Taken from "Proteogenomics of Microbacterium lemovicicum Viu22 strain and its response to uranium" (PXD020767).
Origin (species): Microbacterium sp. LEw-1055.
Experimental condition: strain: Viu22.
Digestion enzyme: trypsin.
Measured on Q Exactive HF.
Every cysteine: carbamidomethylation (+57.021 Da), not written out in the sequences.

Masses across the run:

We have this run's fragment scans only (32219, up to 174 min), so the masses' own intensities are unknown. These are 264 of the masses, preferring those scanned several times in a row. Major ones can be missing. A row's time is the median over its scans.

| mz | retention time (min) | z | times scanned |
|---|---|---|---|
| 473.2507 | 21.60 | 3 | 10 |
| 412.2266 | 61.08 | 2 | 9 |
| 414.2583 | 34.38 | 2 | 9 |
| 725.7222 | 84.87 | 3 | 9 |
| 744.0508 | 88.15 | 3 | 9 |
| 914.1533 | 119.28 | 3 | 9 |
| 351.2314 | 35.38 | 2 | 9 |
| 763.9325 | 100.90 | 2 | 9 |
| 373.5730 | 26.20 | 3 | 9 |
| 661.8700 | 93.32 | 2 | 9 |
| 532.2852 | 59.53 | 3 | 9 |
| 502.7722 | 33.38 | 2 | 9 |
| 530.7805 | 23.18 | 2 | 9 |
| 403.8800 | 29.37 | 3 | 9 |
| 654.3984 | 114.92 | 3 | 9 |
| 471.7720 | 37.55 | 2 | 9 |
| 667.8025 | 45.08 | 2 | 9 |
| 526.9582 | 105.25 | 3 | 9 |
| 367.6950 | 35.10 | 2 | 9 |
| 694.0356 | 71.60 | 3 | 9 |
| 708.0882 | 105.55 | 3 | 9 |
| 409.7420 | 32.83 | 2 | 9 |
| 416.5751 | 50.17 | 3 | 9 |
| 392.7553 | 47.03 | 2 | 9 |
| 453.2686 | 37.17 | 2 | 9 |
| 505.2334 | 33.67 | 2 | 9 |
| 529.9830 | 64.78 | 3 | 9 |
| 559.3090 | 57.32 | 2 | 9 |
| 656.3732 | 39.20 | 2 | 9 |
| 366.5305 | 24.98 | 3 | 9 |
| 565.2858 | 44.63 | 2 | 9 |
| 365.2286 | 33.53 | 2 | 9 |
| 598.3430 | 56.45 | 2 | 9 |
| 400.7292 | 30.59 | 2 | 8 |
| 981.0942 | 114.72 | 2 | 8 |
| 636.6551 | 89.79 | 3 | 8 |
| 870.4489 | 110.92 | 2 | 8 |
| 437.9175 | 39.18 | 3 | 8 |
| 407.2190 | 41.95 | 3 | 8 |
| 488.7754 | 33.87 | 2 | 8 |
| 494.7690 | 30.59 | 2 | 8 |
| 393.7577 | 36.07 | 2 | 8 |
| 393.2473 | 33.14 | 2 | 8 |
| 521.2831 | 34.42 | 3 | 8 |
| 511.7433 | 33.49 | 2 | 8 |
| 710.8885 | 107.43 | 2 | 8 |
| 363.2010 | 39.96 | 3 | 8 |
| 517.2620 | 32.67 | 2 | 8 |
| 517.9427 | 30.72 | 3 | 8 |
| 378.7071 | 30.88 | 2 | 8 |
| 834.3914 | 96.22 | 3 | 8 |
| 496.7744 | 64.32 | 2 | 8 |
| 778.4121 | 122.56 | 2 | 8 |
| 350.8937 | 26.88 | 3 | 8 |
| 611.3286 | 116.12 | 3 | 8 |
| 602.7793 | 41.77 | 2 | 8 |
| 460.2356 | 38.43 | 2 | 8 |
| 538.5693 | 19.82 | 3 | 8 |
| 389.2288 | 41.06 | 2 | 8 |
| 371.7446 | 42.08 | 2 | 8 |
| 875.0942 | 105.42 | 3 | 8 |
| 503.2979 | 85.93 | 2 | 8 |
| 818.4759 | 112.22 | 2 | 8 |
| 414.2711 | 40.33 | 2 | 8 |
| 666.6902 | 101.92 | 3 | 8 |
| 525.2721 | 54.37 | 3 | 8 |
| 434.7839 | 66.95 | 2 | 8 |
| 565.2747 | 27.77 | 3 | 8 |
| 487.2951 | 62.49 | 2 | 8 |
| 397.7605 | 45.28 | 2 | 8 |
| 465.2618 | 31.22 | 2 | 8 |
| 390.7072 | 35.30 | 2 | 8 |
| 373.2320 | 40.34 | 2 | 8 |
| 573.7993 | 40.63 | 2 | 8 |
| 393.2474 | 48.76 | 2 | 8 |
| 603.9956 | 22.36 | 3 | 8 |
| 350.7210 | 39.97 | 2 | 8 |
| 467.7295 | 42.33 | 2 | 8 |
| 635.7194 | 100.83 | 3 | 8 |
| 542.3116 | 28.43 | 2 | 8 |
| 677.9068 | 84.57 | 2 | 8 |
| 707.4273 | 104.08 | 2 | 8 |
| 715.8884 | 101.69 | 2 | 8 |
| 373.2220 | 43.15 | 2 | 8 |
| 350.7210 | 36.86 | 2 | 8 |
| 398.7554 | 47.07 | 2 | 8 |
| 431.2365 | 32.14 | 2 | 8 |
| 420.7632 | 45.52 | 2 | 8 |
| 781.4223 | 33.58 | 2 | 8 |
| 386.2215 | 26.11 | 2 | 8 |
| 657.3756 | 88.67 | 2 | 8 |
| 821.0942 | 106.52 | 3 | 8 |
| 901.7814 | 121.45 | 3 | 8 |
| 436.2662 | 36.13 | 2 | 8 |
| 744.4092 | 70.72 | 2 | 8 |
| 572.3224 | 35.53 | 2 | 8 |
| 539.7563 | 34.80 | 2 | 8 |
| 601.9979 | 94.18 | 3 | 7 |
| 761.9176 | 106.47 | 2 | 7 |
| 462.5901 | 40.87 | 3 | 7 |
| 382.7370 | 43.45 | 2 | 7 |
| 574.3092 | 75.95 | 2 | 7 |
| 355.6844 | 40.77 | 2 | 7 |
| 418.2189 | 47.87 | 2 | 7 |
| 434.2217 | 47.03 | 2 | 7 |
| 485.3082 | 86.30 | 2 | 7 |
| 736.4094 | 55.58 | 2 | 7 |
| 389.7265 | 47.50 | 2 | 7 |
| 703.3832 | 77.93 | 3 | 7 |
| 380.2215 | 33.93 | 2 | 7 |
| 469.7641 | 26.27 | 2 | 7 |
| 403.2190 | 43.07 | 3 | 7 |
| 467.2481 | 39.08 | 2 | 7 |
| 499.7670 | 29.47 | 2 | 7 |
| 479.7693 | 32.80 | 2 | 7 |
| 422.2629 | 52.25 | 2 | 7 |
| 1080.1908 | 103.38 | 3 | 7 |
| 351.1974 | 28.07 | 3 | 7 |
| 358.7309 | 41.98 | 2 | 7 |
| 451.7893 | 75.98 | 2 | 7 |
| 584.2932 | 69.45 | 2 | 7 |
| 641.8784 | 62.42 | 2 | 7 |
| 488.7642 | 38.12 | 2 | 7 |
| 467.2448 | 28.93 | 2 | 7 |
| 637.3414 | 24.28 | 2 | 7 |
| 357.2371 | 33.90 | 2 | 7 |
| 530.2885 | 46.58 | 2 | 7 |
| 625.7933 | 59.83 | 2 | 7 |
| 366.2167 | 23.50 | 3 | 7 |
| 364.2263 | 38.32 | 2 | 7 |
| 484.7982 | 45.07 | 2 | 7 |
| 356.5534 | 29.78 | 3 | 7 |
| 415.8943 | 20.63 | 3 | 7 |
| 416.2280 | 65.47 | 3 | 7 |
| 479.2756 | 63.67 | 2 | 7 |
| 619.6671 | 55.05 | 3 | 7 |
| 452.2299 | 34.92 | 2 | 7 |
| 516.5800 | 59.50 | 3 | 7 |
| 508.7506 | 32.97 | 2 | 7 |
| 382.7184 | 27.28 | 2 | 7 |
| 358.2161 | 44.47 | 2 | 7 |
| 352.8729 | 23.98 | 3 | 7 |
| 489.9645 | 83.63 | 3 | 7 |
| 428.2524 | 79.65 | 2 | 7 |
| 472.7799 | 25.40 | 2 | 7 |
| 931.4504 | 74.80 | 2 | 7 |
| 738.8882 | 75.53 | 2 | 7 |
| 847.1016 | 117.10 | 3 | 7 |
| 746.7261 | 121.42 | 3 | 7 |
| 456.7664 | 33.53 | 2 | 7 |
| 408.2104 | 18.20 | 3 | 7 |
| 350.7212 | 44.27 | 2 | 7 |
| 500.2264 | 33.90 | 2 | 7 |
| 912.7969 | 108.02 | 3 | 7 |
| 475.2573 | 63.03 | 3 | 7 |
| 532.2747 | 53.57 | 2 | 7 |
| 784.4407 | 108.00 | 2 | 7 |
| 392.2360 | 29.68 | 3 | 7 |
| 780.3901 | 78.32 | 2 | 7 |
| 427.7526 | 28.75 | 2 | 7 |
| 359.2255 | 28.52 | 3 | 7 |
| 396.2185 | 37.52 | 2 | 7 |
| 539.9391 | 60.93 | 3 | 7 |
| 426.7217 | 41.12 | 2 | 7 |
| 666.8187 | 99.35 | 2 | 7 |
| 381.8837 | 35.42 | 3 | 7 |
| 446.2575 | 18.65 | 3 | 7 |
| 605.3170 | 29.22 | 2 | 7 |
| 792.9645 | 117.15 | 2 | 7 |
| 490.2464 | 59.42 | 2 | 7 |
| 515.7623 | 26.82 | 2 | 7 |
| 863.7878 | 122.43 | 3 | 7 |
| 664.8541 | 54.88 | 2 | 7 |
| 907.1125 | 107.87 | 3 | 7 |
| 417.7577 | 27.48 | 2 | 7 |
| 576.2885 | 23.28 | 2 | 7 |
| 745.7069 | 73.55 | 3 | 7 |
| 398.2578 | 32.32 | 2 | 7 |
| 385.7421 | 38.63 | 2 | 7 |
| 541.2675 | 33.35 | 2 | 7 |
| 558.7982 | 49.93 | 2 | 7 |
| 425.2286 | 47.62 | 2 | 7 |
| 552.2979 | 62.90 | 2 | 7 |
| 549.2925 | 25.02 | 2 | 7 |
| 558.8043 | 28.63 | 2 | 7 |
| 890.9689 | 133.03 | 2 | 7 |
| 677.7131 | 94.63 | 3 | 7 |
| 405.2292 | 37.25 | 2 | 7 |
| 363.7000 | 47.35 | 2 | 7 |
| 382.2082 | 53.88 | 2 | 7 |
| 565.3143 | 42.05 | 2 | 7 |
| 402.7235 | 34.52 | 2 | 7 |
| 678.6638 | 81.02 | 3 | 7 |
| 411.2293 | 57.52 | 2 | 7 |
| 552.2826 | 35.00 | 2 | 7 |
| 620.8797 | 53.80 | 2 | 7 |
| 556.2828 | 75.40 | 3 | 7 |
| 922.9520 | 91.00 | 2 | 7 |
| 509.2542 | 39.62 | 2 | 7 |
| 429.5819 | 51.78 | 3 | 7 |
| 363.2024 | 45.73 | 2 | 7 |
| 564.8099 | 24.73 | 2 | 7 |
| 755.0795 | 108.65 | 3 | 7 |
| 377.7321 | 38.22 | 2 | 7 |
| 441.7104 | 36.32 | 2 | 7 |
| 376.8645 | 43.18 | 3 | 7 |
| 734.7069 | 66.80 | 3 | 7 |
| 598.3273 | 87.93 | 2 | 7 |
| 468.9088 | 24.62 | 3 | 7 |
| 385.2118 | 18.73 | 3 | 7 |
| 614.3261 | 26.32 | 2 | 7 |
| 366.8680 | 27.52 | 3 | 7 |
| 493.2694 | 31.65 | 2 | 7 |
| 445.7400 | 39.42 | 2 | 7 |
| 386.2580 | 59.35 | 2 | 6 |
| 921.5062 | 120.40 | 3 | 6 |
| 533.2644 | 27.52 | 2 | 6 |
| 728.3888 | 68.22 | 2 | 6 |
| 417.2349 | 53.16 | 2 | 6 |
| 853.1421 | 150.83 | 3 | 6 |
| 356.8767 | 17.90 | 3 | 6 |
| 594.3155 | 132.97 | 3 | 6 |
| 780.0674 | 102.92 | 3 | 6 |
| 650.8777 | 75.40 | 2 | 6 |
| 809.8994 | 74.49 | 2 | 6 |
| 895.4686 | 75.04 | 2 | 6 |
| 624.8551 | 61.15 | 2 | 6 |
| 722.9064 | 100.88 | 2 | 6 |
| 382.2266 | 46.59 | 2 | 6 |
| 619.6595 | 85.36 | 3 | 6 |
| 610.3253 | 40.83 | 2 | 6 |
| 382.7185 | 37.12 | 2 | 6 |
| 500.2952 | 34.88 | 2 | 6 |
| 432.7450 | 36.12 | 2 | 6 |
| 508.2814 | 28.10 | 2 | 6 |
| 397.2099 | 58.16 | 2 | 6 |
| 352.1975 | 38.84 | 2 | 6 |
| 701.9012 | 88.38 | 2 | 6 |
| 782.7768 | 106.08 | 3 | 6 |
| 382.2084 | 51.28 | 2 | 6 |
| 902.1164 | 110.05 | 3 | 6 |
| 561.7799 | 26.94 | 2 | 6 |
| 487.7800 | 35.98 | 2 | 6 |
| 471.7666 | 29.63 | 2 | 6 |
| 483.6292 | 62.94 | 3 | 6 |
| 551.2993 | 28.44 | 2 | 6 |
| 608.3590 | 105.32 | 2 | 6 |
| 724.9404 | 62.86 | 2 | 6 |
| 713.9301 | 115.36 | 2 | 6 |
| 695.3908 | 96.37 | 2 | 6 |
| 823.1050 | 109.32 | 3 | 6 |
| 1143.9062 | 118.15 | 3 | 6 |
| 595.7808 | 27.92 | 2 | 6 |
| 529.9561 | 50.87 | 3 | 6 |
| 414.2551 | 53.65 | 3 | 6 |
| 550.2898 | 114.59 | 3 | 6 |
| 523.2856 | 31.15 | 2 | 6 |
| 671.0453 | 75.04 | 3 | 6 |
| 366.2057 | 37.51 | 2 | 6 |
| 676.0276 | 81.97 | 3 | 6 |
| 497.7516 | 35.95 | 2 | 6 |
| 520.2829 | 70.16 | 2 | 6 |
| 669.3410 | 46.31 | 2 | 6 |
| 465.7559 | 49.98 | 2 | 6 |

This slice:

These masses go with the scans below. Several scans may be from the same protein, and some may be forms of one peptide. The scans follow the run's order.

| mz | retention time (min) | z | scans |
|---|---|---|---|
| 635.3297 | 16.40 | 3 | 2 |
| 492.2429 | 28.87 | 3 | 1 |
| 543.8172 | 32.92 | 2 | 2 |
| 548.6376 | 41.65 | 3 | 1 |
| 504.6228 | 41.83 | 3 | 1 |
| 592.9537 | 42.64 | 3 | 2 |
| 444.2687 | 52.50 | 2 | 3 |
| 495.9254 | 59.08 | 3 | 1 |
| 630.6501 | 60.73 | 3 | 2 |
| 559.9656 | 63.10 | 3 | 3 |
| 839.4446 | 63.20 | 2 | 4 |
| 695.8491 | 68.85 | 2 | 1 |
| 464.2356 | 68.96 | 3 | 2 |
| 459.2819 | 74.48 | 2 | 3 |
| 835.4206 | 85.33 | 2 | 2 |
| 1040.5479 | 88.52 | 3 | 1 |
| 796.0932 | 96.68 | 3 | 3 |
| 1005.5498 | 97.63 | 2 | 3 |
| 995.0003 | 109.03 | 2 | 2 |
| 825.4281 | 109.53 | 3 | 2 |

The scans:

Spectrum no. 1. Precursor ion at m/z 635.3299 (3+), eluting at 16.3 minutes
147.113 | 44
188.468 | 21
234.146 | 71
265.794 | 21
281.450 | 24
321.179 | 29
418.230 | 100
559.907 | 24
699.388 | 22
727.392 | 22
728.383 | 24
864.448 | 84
Peak assignments: 147.113 [y1], 234.146 [y2], 321.179 [y3], 418.230 [y4], 727.392 [b7], 864.448 [b8], 699.388 [a7]
Matches:
- LRNANSAHHDSVALPSSK - 0.90

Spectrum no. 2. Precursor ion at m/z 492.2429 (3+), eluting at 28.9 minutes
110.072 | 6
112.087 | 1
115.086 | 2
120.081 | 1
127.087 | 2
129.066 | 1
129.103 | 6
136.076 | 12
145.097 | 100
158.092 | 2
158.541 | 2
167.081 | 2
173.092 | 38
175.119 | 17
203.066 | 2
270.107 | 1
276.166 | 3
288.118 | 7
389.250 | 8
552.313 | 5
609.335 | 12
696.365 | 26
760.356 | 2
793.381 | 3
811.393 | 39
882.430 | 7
Peak assignments: none made
Matches: unknown
Seems to contain ions of: TADSGYLTR, 2+, precursor 492.24. Ions: 173.092 [b2], 175.119 [y1], 276.166 [y2], 288.118 [b3], 389.250 [y3], 552.313 [y4], 609.335 [y5], 696.365 [y6], 811.393 [y7], 882.430 [y8]

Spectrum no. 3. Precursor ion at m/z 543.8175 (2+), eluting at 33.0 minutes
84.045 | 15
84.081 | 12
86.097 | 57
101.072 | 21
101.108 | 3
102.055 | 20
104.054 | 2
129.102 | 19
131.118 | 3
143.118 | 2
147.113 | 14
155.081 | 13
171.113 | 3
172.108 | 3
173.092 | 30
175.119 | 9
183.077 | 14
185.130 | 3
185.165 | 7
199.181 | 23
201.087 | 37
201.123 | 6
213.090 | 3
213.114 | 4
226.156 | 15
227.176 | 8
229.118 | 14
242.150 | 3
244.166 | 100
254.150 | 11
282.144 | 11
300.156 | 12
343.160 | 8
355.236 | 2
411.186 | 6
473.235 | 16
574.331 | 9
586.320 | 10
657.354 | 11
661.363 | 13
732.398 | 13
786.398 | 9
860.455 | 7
Peak assignments: 175.119 [y1], 574.331 [y6], 661.363 [y7], 732.398 [y8], 860.455 [y9], 227.176 [b2], 355.236 [b3], 199.181 [a2], 84.045 [imm. Q-NH3], 86.097 [imm. L/I], 101.072 [imm. Q]
Matches:
- LLQASGATVAR - 0.99
Further peaks fit a co-eluting peptide: EAVEALGGDPK, 2+, precursor 543.28. Ions: 147.113 [y1], 201.087 [b2], 244.166 [y2], 300.156 [b3], 473.235 [y5], 586.320 [y6], 657.354 [y7], 786.398 [y8]

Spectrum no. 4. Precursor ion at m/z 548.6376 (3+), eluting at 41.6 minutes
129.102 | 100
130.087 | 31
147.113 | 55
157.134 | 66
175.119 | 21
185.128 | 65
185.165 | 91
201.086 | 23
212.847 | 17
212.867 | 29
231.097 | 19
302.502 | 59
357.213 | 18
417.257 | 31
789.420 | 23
Peak assignments: 175.119 [y1], 417.257 [y4], 789.420 [y7], 185.128 [b2], 157.134 [a2], 357.213 [int(VEK)]
Matches:
- LAELTEVVEKDKGGR - 0.85

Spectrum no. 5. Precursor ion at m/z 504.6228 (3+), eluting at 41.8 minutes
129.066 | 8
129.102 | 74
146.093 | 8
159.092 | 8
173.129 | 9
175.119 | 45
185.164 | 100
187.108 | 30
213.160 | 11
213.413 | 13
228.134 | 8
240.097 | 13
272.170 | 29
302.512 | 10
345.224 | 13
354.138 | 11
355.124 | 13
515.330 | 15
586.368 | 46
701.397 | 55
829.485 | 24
Peak assignments: 175.119 [y1], 345.224 [y3], 515.330 [y5], 586.368 [y6], 701.397 [y7], 829.485 [y8], 213.160 [b2], 185.164 [a2], 129.066 [int(AG)], 228.134 [int(VQ)]
Matches:
- LVQQDVKDAGIAVR - 0.99

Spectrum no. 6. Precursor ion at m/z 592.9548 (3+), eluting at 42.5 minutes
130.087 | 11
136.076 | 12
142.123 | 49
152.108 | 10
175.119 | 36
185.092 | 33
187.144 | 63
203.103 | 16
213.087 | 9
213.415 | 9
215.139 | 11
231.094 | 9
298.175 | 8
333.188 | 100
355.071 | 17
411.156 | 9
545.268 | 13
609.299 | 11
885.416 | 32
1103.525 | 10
Peak assignments: 175.119 [y1], 333.188 [y3], 545.268 [y5], 609.299 [y11²⁺], 215.139 [b2], 1103.525 [y10-NH3], 298.175 [b3-H2O], 187.144 [a2], 185.092 [int(PS)], 203.103 [int(TT)], 213.087 [int(DP)]
Matches:
- ITTEDPSQGFRPDTGR - 0.90

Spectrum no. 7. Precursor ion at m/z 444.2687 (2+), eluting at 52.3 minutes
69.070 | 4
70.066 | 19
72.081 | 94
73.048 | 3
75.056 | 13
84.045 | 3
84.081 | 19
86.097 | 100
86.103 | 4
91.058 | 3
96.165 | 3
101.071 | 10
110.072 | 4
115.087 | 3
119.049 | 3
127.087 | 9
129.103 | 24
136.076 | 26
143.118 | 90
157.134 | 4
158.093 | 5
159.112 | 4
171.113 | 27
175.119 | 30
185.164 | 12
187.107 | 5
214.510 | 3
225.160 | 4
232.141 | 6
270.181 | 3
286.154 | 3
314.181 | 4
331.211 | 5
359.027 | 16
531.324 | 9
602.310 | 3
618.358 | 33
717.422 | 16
Peak assignments: 175.119 [y1], 331.211 [y3], 531.324 [y5], 618.358 [y6], 717.422 [y7], 171.113 [b2], 270.181 [b3], 158.093 [y1-NH3], 314.181 [y3-NH3], 143.118 [a2], 159.112 [int(VS-CO)], 187.107 [int(VS)], 72.081 [imm. V], 86.097 [imm. L/I]
Matches:
- GIVSSLGVR - 0.99

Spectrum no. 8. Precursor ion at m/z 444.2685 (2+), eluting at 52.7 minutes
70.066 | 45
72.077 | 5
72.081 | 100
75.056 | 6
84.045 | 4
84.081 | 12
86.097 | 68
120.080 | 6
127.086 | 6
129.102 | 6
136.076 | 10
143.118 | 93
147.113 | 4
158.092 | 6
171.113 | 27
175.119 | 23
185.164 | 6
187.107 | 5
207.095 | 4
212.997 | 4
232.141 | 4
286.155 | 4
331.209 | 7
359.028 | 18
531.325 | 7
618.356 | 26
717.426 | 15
The same precursor as scan 7 and at about the same time. The peaks in common include that scan's b2, y1, y3, y5, y6 and y7.
Peak assignments: 175.119 [y1], 331.209 [y3], 531.325 [y5], 618.356 [y6], 717.426 [y7], 171.113 [b2], 158.092 [y1-NH3], 143.118 [a2], 187.107 [int(VS)], 72.081 [imm. V], 86.097 [imm. L/I]
Matches:
- GIVSSLGVR - 0.99

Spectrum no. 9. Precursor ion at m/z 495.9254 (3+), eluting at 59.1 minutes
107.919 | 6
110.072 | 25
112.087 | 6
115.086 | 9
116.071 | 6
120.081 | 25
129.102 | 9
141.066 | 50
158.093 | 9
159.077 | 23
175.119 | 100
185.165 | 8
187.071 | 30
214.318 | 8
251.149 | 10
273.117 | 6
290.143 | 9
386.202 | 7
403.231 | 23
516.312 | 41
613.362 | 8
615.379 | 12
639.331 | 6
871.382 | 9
Peak assignments: 175.119 [y1], 290.143 [y2], 403.231 [y3], 516.312 [y4], 615.379 [y5], 187.071 [b2], 871.382 [b8], 158.093 [y1-NH3], 273.117 [y2-NH3], 386.202 [y3-NH3], 159.077 [a2], 112.087 [imm. R-NH3]
Matches:
- ADAEREAQVLLDR - 0.99

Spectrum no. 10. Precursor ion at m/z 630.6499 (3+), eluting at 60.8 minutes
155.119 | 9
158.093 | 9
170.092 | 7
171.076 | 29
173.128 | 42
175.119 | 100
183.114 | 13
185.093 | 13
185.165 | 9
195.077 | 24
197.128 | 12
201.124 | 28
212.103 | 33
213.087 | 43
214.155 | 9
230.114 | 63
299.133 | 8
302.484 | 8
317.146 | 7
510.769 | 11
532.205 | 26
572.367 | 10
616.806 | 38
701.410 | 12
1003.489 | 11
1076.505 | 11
Peak assignments: 175.119 [y1], 572.367 [y5], 701.410 [y6], 510.769 [y9²⁺], 616.806 [y11²⁺], 201.124 [b2], 158.093 [y1-NH3], 1003.489 [y9-NH3], 183.114 [b2-H2O], 173.128 [a2], 185.093 [int(DP-CO)], 212.103 [int(TQ-H2O)], 213.087 [int(DP)], 230.114 [int(TQ)], 317.146 [int(STQ)], 532.205 [int(PDFGD)]
Matches:
- ISTQIDPDFGDEAAVRR - 0.90

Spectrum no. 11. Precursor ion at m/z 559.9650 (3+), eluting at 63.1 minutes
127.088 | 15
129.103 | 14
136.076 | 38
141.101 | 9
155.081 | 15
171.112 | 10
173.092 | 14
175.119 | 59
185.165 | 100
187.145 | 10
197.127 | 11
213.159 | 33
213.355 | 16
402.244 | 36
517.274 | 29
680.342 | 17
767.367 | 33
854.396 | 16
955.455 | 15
Peak assignments: 175.119 [y1], 402.244 [y3], 517.274 [y4], 680.342 [y5], 767.367 [y6], 854.396 [y7], 955.455 [y8], 213.159 [b2], 185.165 [a2], 127.088 [int(GP-CO)], 155.081 [int(GP)], 171.112 [int(VA)], 173.092 [int(AT)], 136.076 [imm. Y]
Matches:
- IVATLGPATSSYDQVR - 0.99

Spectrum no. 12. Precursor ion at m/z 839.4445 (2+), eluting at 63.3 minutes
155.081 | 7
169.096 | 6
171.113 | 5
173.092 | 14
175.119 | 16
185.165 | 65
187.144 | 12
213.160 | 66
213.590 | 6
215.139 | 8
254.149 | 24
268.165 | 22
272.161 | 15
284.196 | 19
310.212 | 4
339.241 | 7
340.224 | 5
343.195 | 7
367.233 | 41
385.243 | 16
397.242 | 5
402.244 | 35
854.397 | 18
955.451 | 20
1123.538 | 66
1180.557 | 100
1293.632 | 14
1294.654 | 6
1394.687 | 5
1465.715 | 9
The same neutral mass as scan 11, at another charge and at about the same time. Shared peaks include scan 11's b2, y1, y3, y7 and y8.
Peak assignments: 175.119 [y1], 402.244 [y3], 854.397 [y7], 955.451 [y8], 1123.538 [y10], 1180.557 [y11], 1293.632 [y12], 1394.687 [y13], 1465.715 [y14], 213.160 [b2], 284.196 [b3], 385.243 [b4], 367.233 [b4-H2O], 185.165 [a2], 155.081 [int(GP)], 169.096 [int(PA)], 171.113 [int(VA)], 173.092 [int(AT)], 187.144 [int(TL-CO)], 215.139 [int(TL)], 254.149 [int(VAT-H2O)], 268.165 [int(LGP)], 272.161 [int(VAT)], 343.195 [int(ATLG)]
Matches:
- IVATLGPATSSYDQVR - 0.99

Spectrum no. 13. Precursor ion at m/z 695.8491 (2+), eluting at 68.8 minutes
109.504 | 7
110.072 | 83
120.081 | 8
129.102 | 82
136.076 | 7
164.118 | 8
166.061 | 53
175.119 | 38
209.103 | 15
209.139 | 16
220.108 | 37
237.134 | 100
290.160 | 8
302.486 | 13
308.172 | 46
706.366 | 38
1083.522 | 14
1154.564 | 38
Peak assignments: 175.119 [y1], 706.366 [y5], 1083.522 [y8], 1154.564 [y9], 237.134 [b2], 308.172 [b3], 290.160 [b3-H2O], 209.139 [a2], 209.103 [int(HA)], 110.072 [imm. H], 120.081 [imm. F], 136.076 [imm. Y]
Matches:
- VHAVYDTPFWR - 0.90
Protein: Putrescine oxidase (DC432_00935, A0A2T7WX07, Microbacterium testaceum)

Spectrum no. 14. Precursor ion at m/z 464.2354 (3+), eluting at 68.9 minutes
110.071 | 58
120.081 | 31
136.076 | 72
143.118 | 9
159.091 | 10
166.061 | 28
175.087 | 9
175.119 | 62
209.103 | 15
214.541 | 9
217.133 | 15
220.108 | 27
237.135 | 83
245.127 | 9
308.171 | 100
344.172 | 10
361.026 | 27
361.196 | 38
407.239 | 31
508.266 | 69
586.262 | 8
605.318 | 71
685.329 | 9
Same neutral mass as scan 13, at another charge and at about the same time. Shared peaks include scan 13's b2, b3 and y1.
Peak assignments: 175.119 [y1], 361.196 [y2], 508.266 [y3], 605.318 [y4], 237.135 [b2], 308.171 [b3], 407.239 [b4], 685.329 [b6], 344.172 [y2-NH3], 209.103 [int(HA)], 217.133 [int(PF-CO)], 245.127 [int(PF)], 110.071 [imm. H], 120.081 [imm. F], 136.076 [imm. Y], 159.091 [imm. W]
Matches:
- VHAVYDTPFWR - 0.99
Protein: Putrescine oxidase (DC432_00935, A0A2T7WX07, Microbacterium testaceum)

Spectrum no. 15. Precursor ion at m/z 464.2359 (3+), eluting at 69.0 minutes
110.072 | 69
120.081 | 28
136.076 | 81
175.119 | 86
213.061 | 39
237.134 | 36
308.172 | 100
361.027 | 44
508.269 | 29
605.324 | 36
Same precursor as scan 14 and at about the same time. Recurring here: scan 14's b2, b3, y1, y3 and y4.
Peak assignments: 175.119 [y1], 508.269 [y3], 605.324 [y4], 237.134 [b2], 308.172 [b3], 110.072 [imm. H], 120.081 [imm. F], 136.076 [imm. Y]
Matches:
- VHAVYDTPFWR - 0.99
Protein: Putrescine oxidase (DC432_00935, A0A2T7WX07, Microbacterium testaceum)

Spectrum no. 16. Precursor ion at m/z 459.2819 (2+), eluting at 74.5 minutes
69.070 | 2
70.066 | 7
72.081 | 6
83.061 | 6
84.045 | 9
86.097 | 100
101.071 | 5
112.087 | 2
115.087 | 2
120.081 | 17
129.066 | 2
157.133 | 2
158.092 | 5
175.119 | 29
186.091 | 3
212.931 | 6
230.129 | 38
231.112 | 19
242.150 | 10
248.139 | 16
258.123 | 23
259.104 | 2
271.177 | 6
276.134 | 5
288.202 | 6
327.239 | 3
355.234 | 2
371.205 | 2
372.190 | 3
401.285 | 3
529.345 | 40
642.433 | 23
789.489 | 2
Peak assignments: 175.119 [y1], 288.202 [y2], 401.285 [y3], 529.345 [y5], 642.433 [y6], 789.489 [y7], 276.134 [b2], 158.092 [y1-NH3], 271.177 [y2-NH3], 258.123 [b2-H2O], 259.104 [b2-NH3], 371.205 [b3-H2O], 372.190 [b3-NH3], 101.071 [a1], 248.139 [a2], 129.066 [int(AG)], 242.150 [int(IAG)], 355.234 [int(IAGL)], 84.045 [imm. Q-NH3], 86.097 [imm. L/I], 112.087 [imm. R-NH3], 120.081 [imm. F]
Matches:
- QFIAGLLR - 0.99

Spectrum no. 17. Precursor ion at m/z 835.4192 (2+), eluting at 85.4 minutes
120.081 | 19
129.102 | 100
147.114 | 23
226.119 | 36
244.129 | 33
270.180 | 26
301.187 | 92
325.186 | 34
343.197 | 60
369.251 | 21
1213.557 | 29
Peak assignments: 147.114 [y1], 301.187 [y3], 1213.557 [y10], 244.129 [b2], 343.197 [b3], 129.102 [y1-H2O], 226.119 [b2-H2O], 325.186 [b3-H2O], 120.081 [imm. F]
Matches:
- DKVLPDFNEFYPGK isolated at M+1 - 0.90

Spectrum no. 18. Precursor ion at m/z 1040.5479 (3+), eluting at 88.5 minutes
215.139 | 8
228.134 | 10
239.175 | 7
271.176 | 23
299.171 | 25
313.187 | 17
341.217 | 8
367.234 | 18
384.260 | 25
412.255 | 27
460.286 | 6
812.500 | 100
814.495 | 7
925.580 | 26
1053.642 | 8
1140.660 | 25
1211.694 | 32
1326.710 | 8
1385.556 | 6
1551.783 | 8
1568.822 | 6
Peak assignments: 460.286 [y4], 812.500 [y8], 925.580 [y9], 1053.642 [y10], 1140.660 [y11], 1211.694 [y12], 1568.822 [y17], 313.187 [b4], 412.255 [b5], 1551.783 [b18], 271.176 [y2-NH3], 384.260 [a5], 215.139 [int(LT)], 228.134 [int(AGV)], 299.171 [int(VAQ)], 341.217 [int(AGVL)]
Matches:
- LAAGVLGGGGGGRDDVAQGGGADASQLPAALTAIR - 0.90

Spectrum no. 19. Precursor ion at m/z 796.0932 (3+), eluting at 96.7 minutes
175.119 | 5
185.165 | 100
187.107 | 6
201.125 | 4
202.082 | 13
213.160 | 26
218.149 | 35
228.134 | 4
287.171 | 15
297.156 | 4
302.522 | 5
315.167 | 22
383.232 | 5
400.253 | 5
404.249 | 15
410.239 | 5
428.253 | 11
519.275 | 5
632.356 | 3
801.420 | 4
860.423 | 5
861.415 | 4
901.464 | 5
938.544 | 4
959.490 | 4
Peak assignments: 218.149 [y2], 404.249 [y4], 519.275 [y5], 632.356 [y6], 901.464 [y9], 213.160 [b2], 201.125 [y2-NH3], 185.165 [a2], 187.107 [int(VS)], 202.082 [int(SGG)], 228.134 [int(GGL)], 315.167 [int(SGGL)]
Matches:
- LVSGGLLLQDADRFPGDIDSVAK - 0.90

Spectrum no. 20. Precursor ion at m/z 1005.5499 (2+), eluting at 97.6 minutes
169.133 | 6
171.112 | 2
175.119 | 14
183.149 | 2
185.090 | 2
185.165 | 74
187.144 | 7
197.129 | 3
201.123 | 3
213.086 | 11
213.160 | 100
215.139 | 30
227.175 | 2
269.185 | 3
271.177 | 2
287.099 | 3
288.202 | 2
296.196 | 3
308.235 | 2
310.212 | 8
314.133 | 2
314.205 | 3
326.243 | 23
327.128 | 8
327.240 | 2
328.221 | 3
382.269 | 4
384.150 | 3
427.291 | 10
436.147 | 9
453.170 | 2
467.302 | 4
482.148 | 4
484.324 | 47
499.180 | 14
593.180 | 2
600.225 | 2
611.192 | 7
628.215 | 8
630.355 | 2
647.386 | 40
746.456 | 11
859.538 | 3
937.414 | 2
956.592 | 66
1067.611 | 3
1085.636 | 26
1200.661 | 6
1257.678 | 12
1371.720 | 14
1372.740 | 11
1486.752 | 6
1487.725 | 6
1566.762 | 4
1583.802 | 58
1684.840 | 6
Peak assignments: 175.119 [y1], 288.202 [y2], 484.324 [y4], 647.386 [y5], 746.456 [y6], 859.538 [y7], 956.592 [y8], 1085.636 [y9], 1200.661 [y10], 1257.678 [y11], 1371.720 [y12], 1486.752 [y13], 1583.802 [y14], 1684.840 [y15], 213.160 [b2], 326.243 [b3], 427.291 [b4], 271.177 [y2-NH3], 630.355 [y5-NH3], 308.235 [b3-H2O], 185.165 [a2], 169.133 [int(PV-CO)], 185.090 [int(PD-CO)], 187.144 [int(LT-CO)], 197.129 [int(PV)], 213.086 [int(PD)], 215.139 [int(LT)], 227.175 [int(IL)], 287.099 [int(DNG)], 310.212 [int(PIV)], 314.133 [int(TPD)], 327.128 [int(PDN)], 328.221 [int(ILT)], 384.150 [int(PDNG)], 499.180 [int(PDNGD)]
Matches:
- VILTPDNGDEPIVYPVLR - 0.99

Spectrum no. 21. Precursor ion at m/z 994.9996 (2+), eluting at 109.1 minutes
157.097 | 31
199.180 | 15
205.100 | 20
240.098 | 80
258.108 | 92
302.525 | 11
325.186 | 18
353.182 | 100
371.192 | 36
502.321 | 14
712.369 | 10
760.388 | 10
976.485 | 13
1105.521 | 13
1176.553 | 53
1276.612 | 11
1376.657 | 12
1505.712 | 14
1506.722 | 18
Peak assignments: 502.321 [y4], 976.485 [y8], 1105.521 [y9], 1176.553 [y10], 1376.657 [y12], 1505.712 [y13], 258.108 [b2], 371.192 [b3], 240.098 [b2-H2O], 353.182 [b3-H2O], 1506.722 [y13 M+1]
Matches:
- EQLLETVAETDEELLEK - 0.99

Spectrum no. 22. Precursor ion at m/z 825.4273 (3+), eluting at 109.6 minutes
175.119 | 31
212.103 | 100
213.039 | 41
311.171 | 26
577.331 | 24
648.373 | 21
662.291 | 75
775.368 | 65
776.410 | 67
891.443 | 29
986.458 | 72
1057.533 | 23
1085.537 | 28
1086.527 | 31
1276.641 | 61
Peak assignments: 175.119 [y1], 577.331 [y5], 648.373 [y6], 891.443 [y8], 1276.641 [y12], 662.291 [b5], 775.368 [b6], 986.458 [b8], 1085.537 [b9], 212.103 [int(PN)], 311.171 [int(PNV)]
Matches:
- QRFDDLPNVIGQSIDQATSTLR - 0.90

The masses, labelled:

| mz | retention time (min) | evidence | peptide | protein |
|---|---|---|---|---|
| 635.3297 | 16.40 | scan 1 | LRNANSAHHDSVALPSSK | - |
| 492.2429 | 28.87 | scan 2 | unlabelled | - |
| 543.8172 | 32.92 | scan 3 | LLQASGATVAR | - |
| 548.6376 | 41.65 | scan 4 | LAELTEVVEKDKGGR | - |
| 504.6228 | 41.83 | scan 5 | LVQQDVKDAGIAVR | - |
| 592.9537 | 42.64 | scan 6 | ITTEDPSQGFRPDTGR | - |
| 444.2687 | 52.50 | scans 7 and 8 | GIVSSLGVR | - |
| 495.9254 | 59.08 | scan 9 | ADAEREAQVLLDR | - |
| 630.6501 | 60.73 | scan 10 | ISTQIDPDFGDEAAVRR | - |
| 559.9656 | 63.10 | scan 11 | IVATLGPATSSYDQVR | - |
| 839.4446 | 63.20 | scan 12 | IVATLGPATSSYDQVR | - |
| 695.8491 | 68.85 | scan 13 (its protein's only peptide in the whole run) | VHAVYDTPFWR | Putrescine oxidase (A0A2T7WX07) (rests on one peptide) |
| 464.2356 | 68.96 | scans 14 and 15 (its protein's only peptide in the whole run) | VHAVYDTPFWR | Putrescine oxidase (A0A2T7WX07) (rests on one peptide) |
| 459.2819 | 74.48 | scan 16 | QFIAGLLR | - |
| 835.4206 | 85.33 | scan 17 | DKVLPDFNEFYPGK isolated at M+1 | - |
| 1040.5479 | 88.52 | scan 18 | LAAGVLGGGGGGRDDVAQGGGADASQLPAALTAIR | - |
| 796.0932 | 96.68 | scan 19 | LVSGGLLLQDADRFPGDIDSVAK | - |
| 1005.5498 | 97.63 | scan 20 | VILTPDNGDEPIVYPVLR | - |
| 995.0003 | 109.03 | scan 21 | EQLLETVAETDEELLEK | - |
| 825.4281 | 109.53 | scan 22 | QRFDDLPNVIGQSIDQATSTLR | - |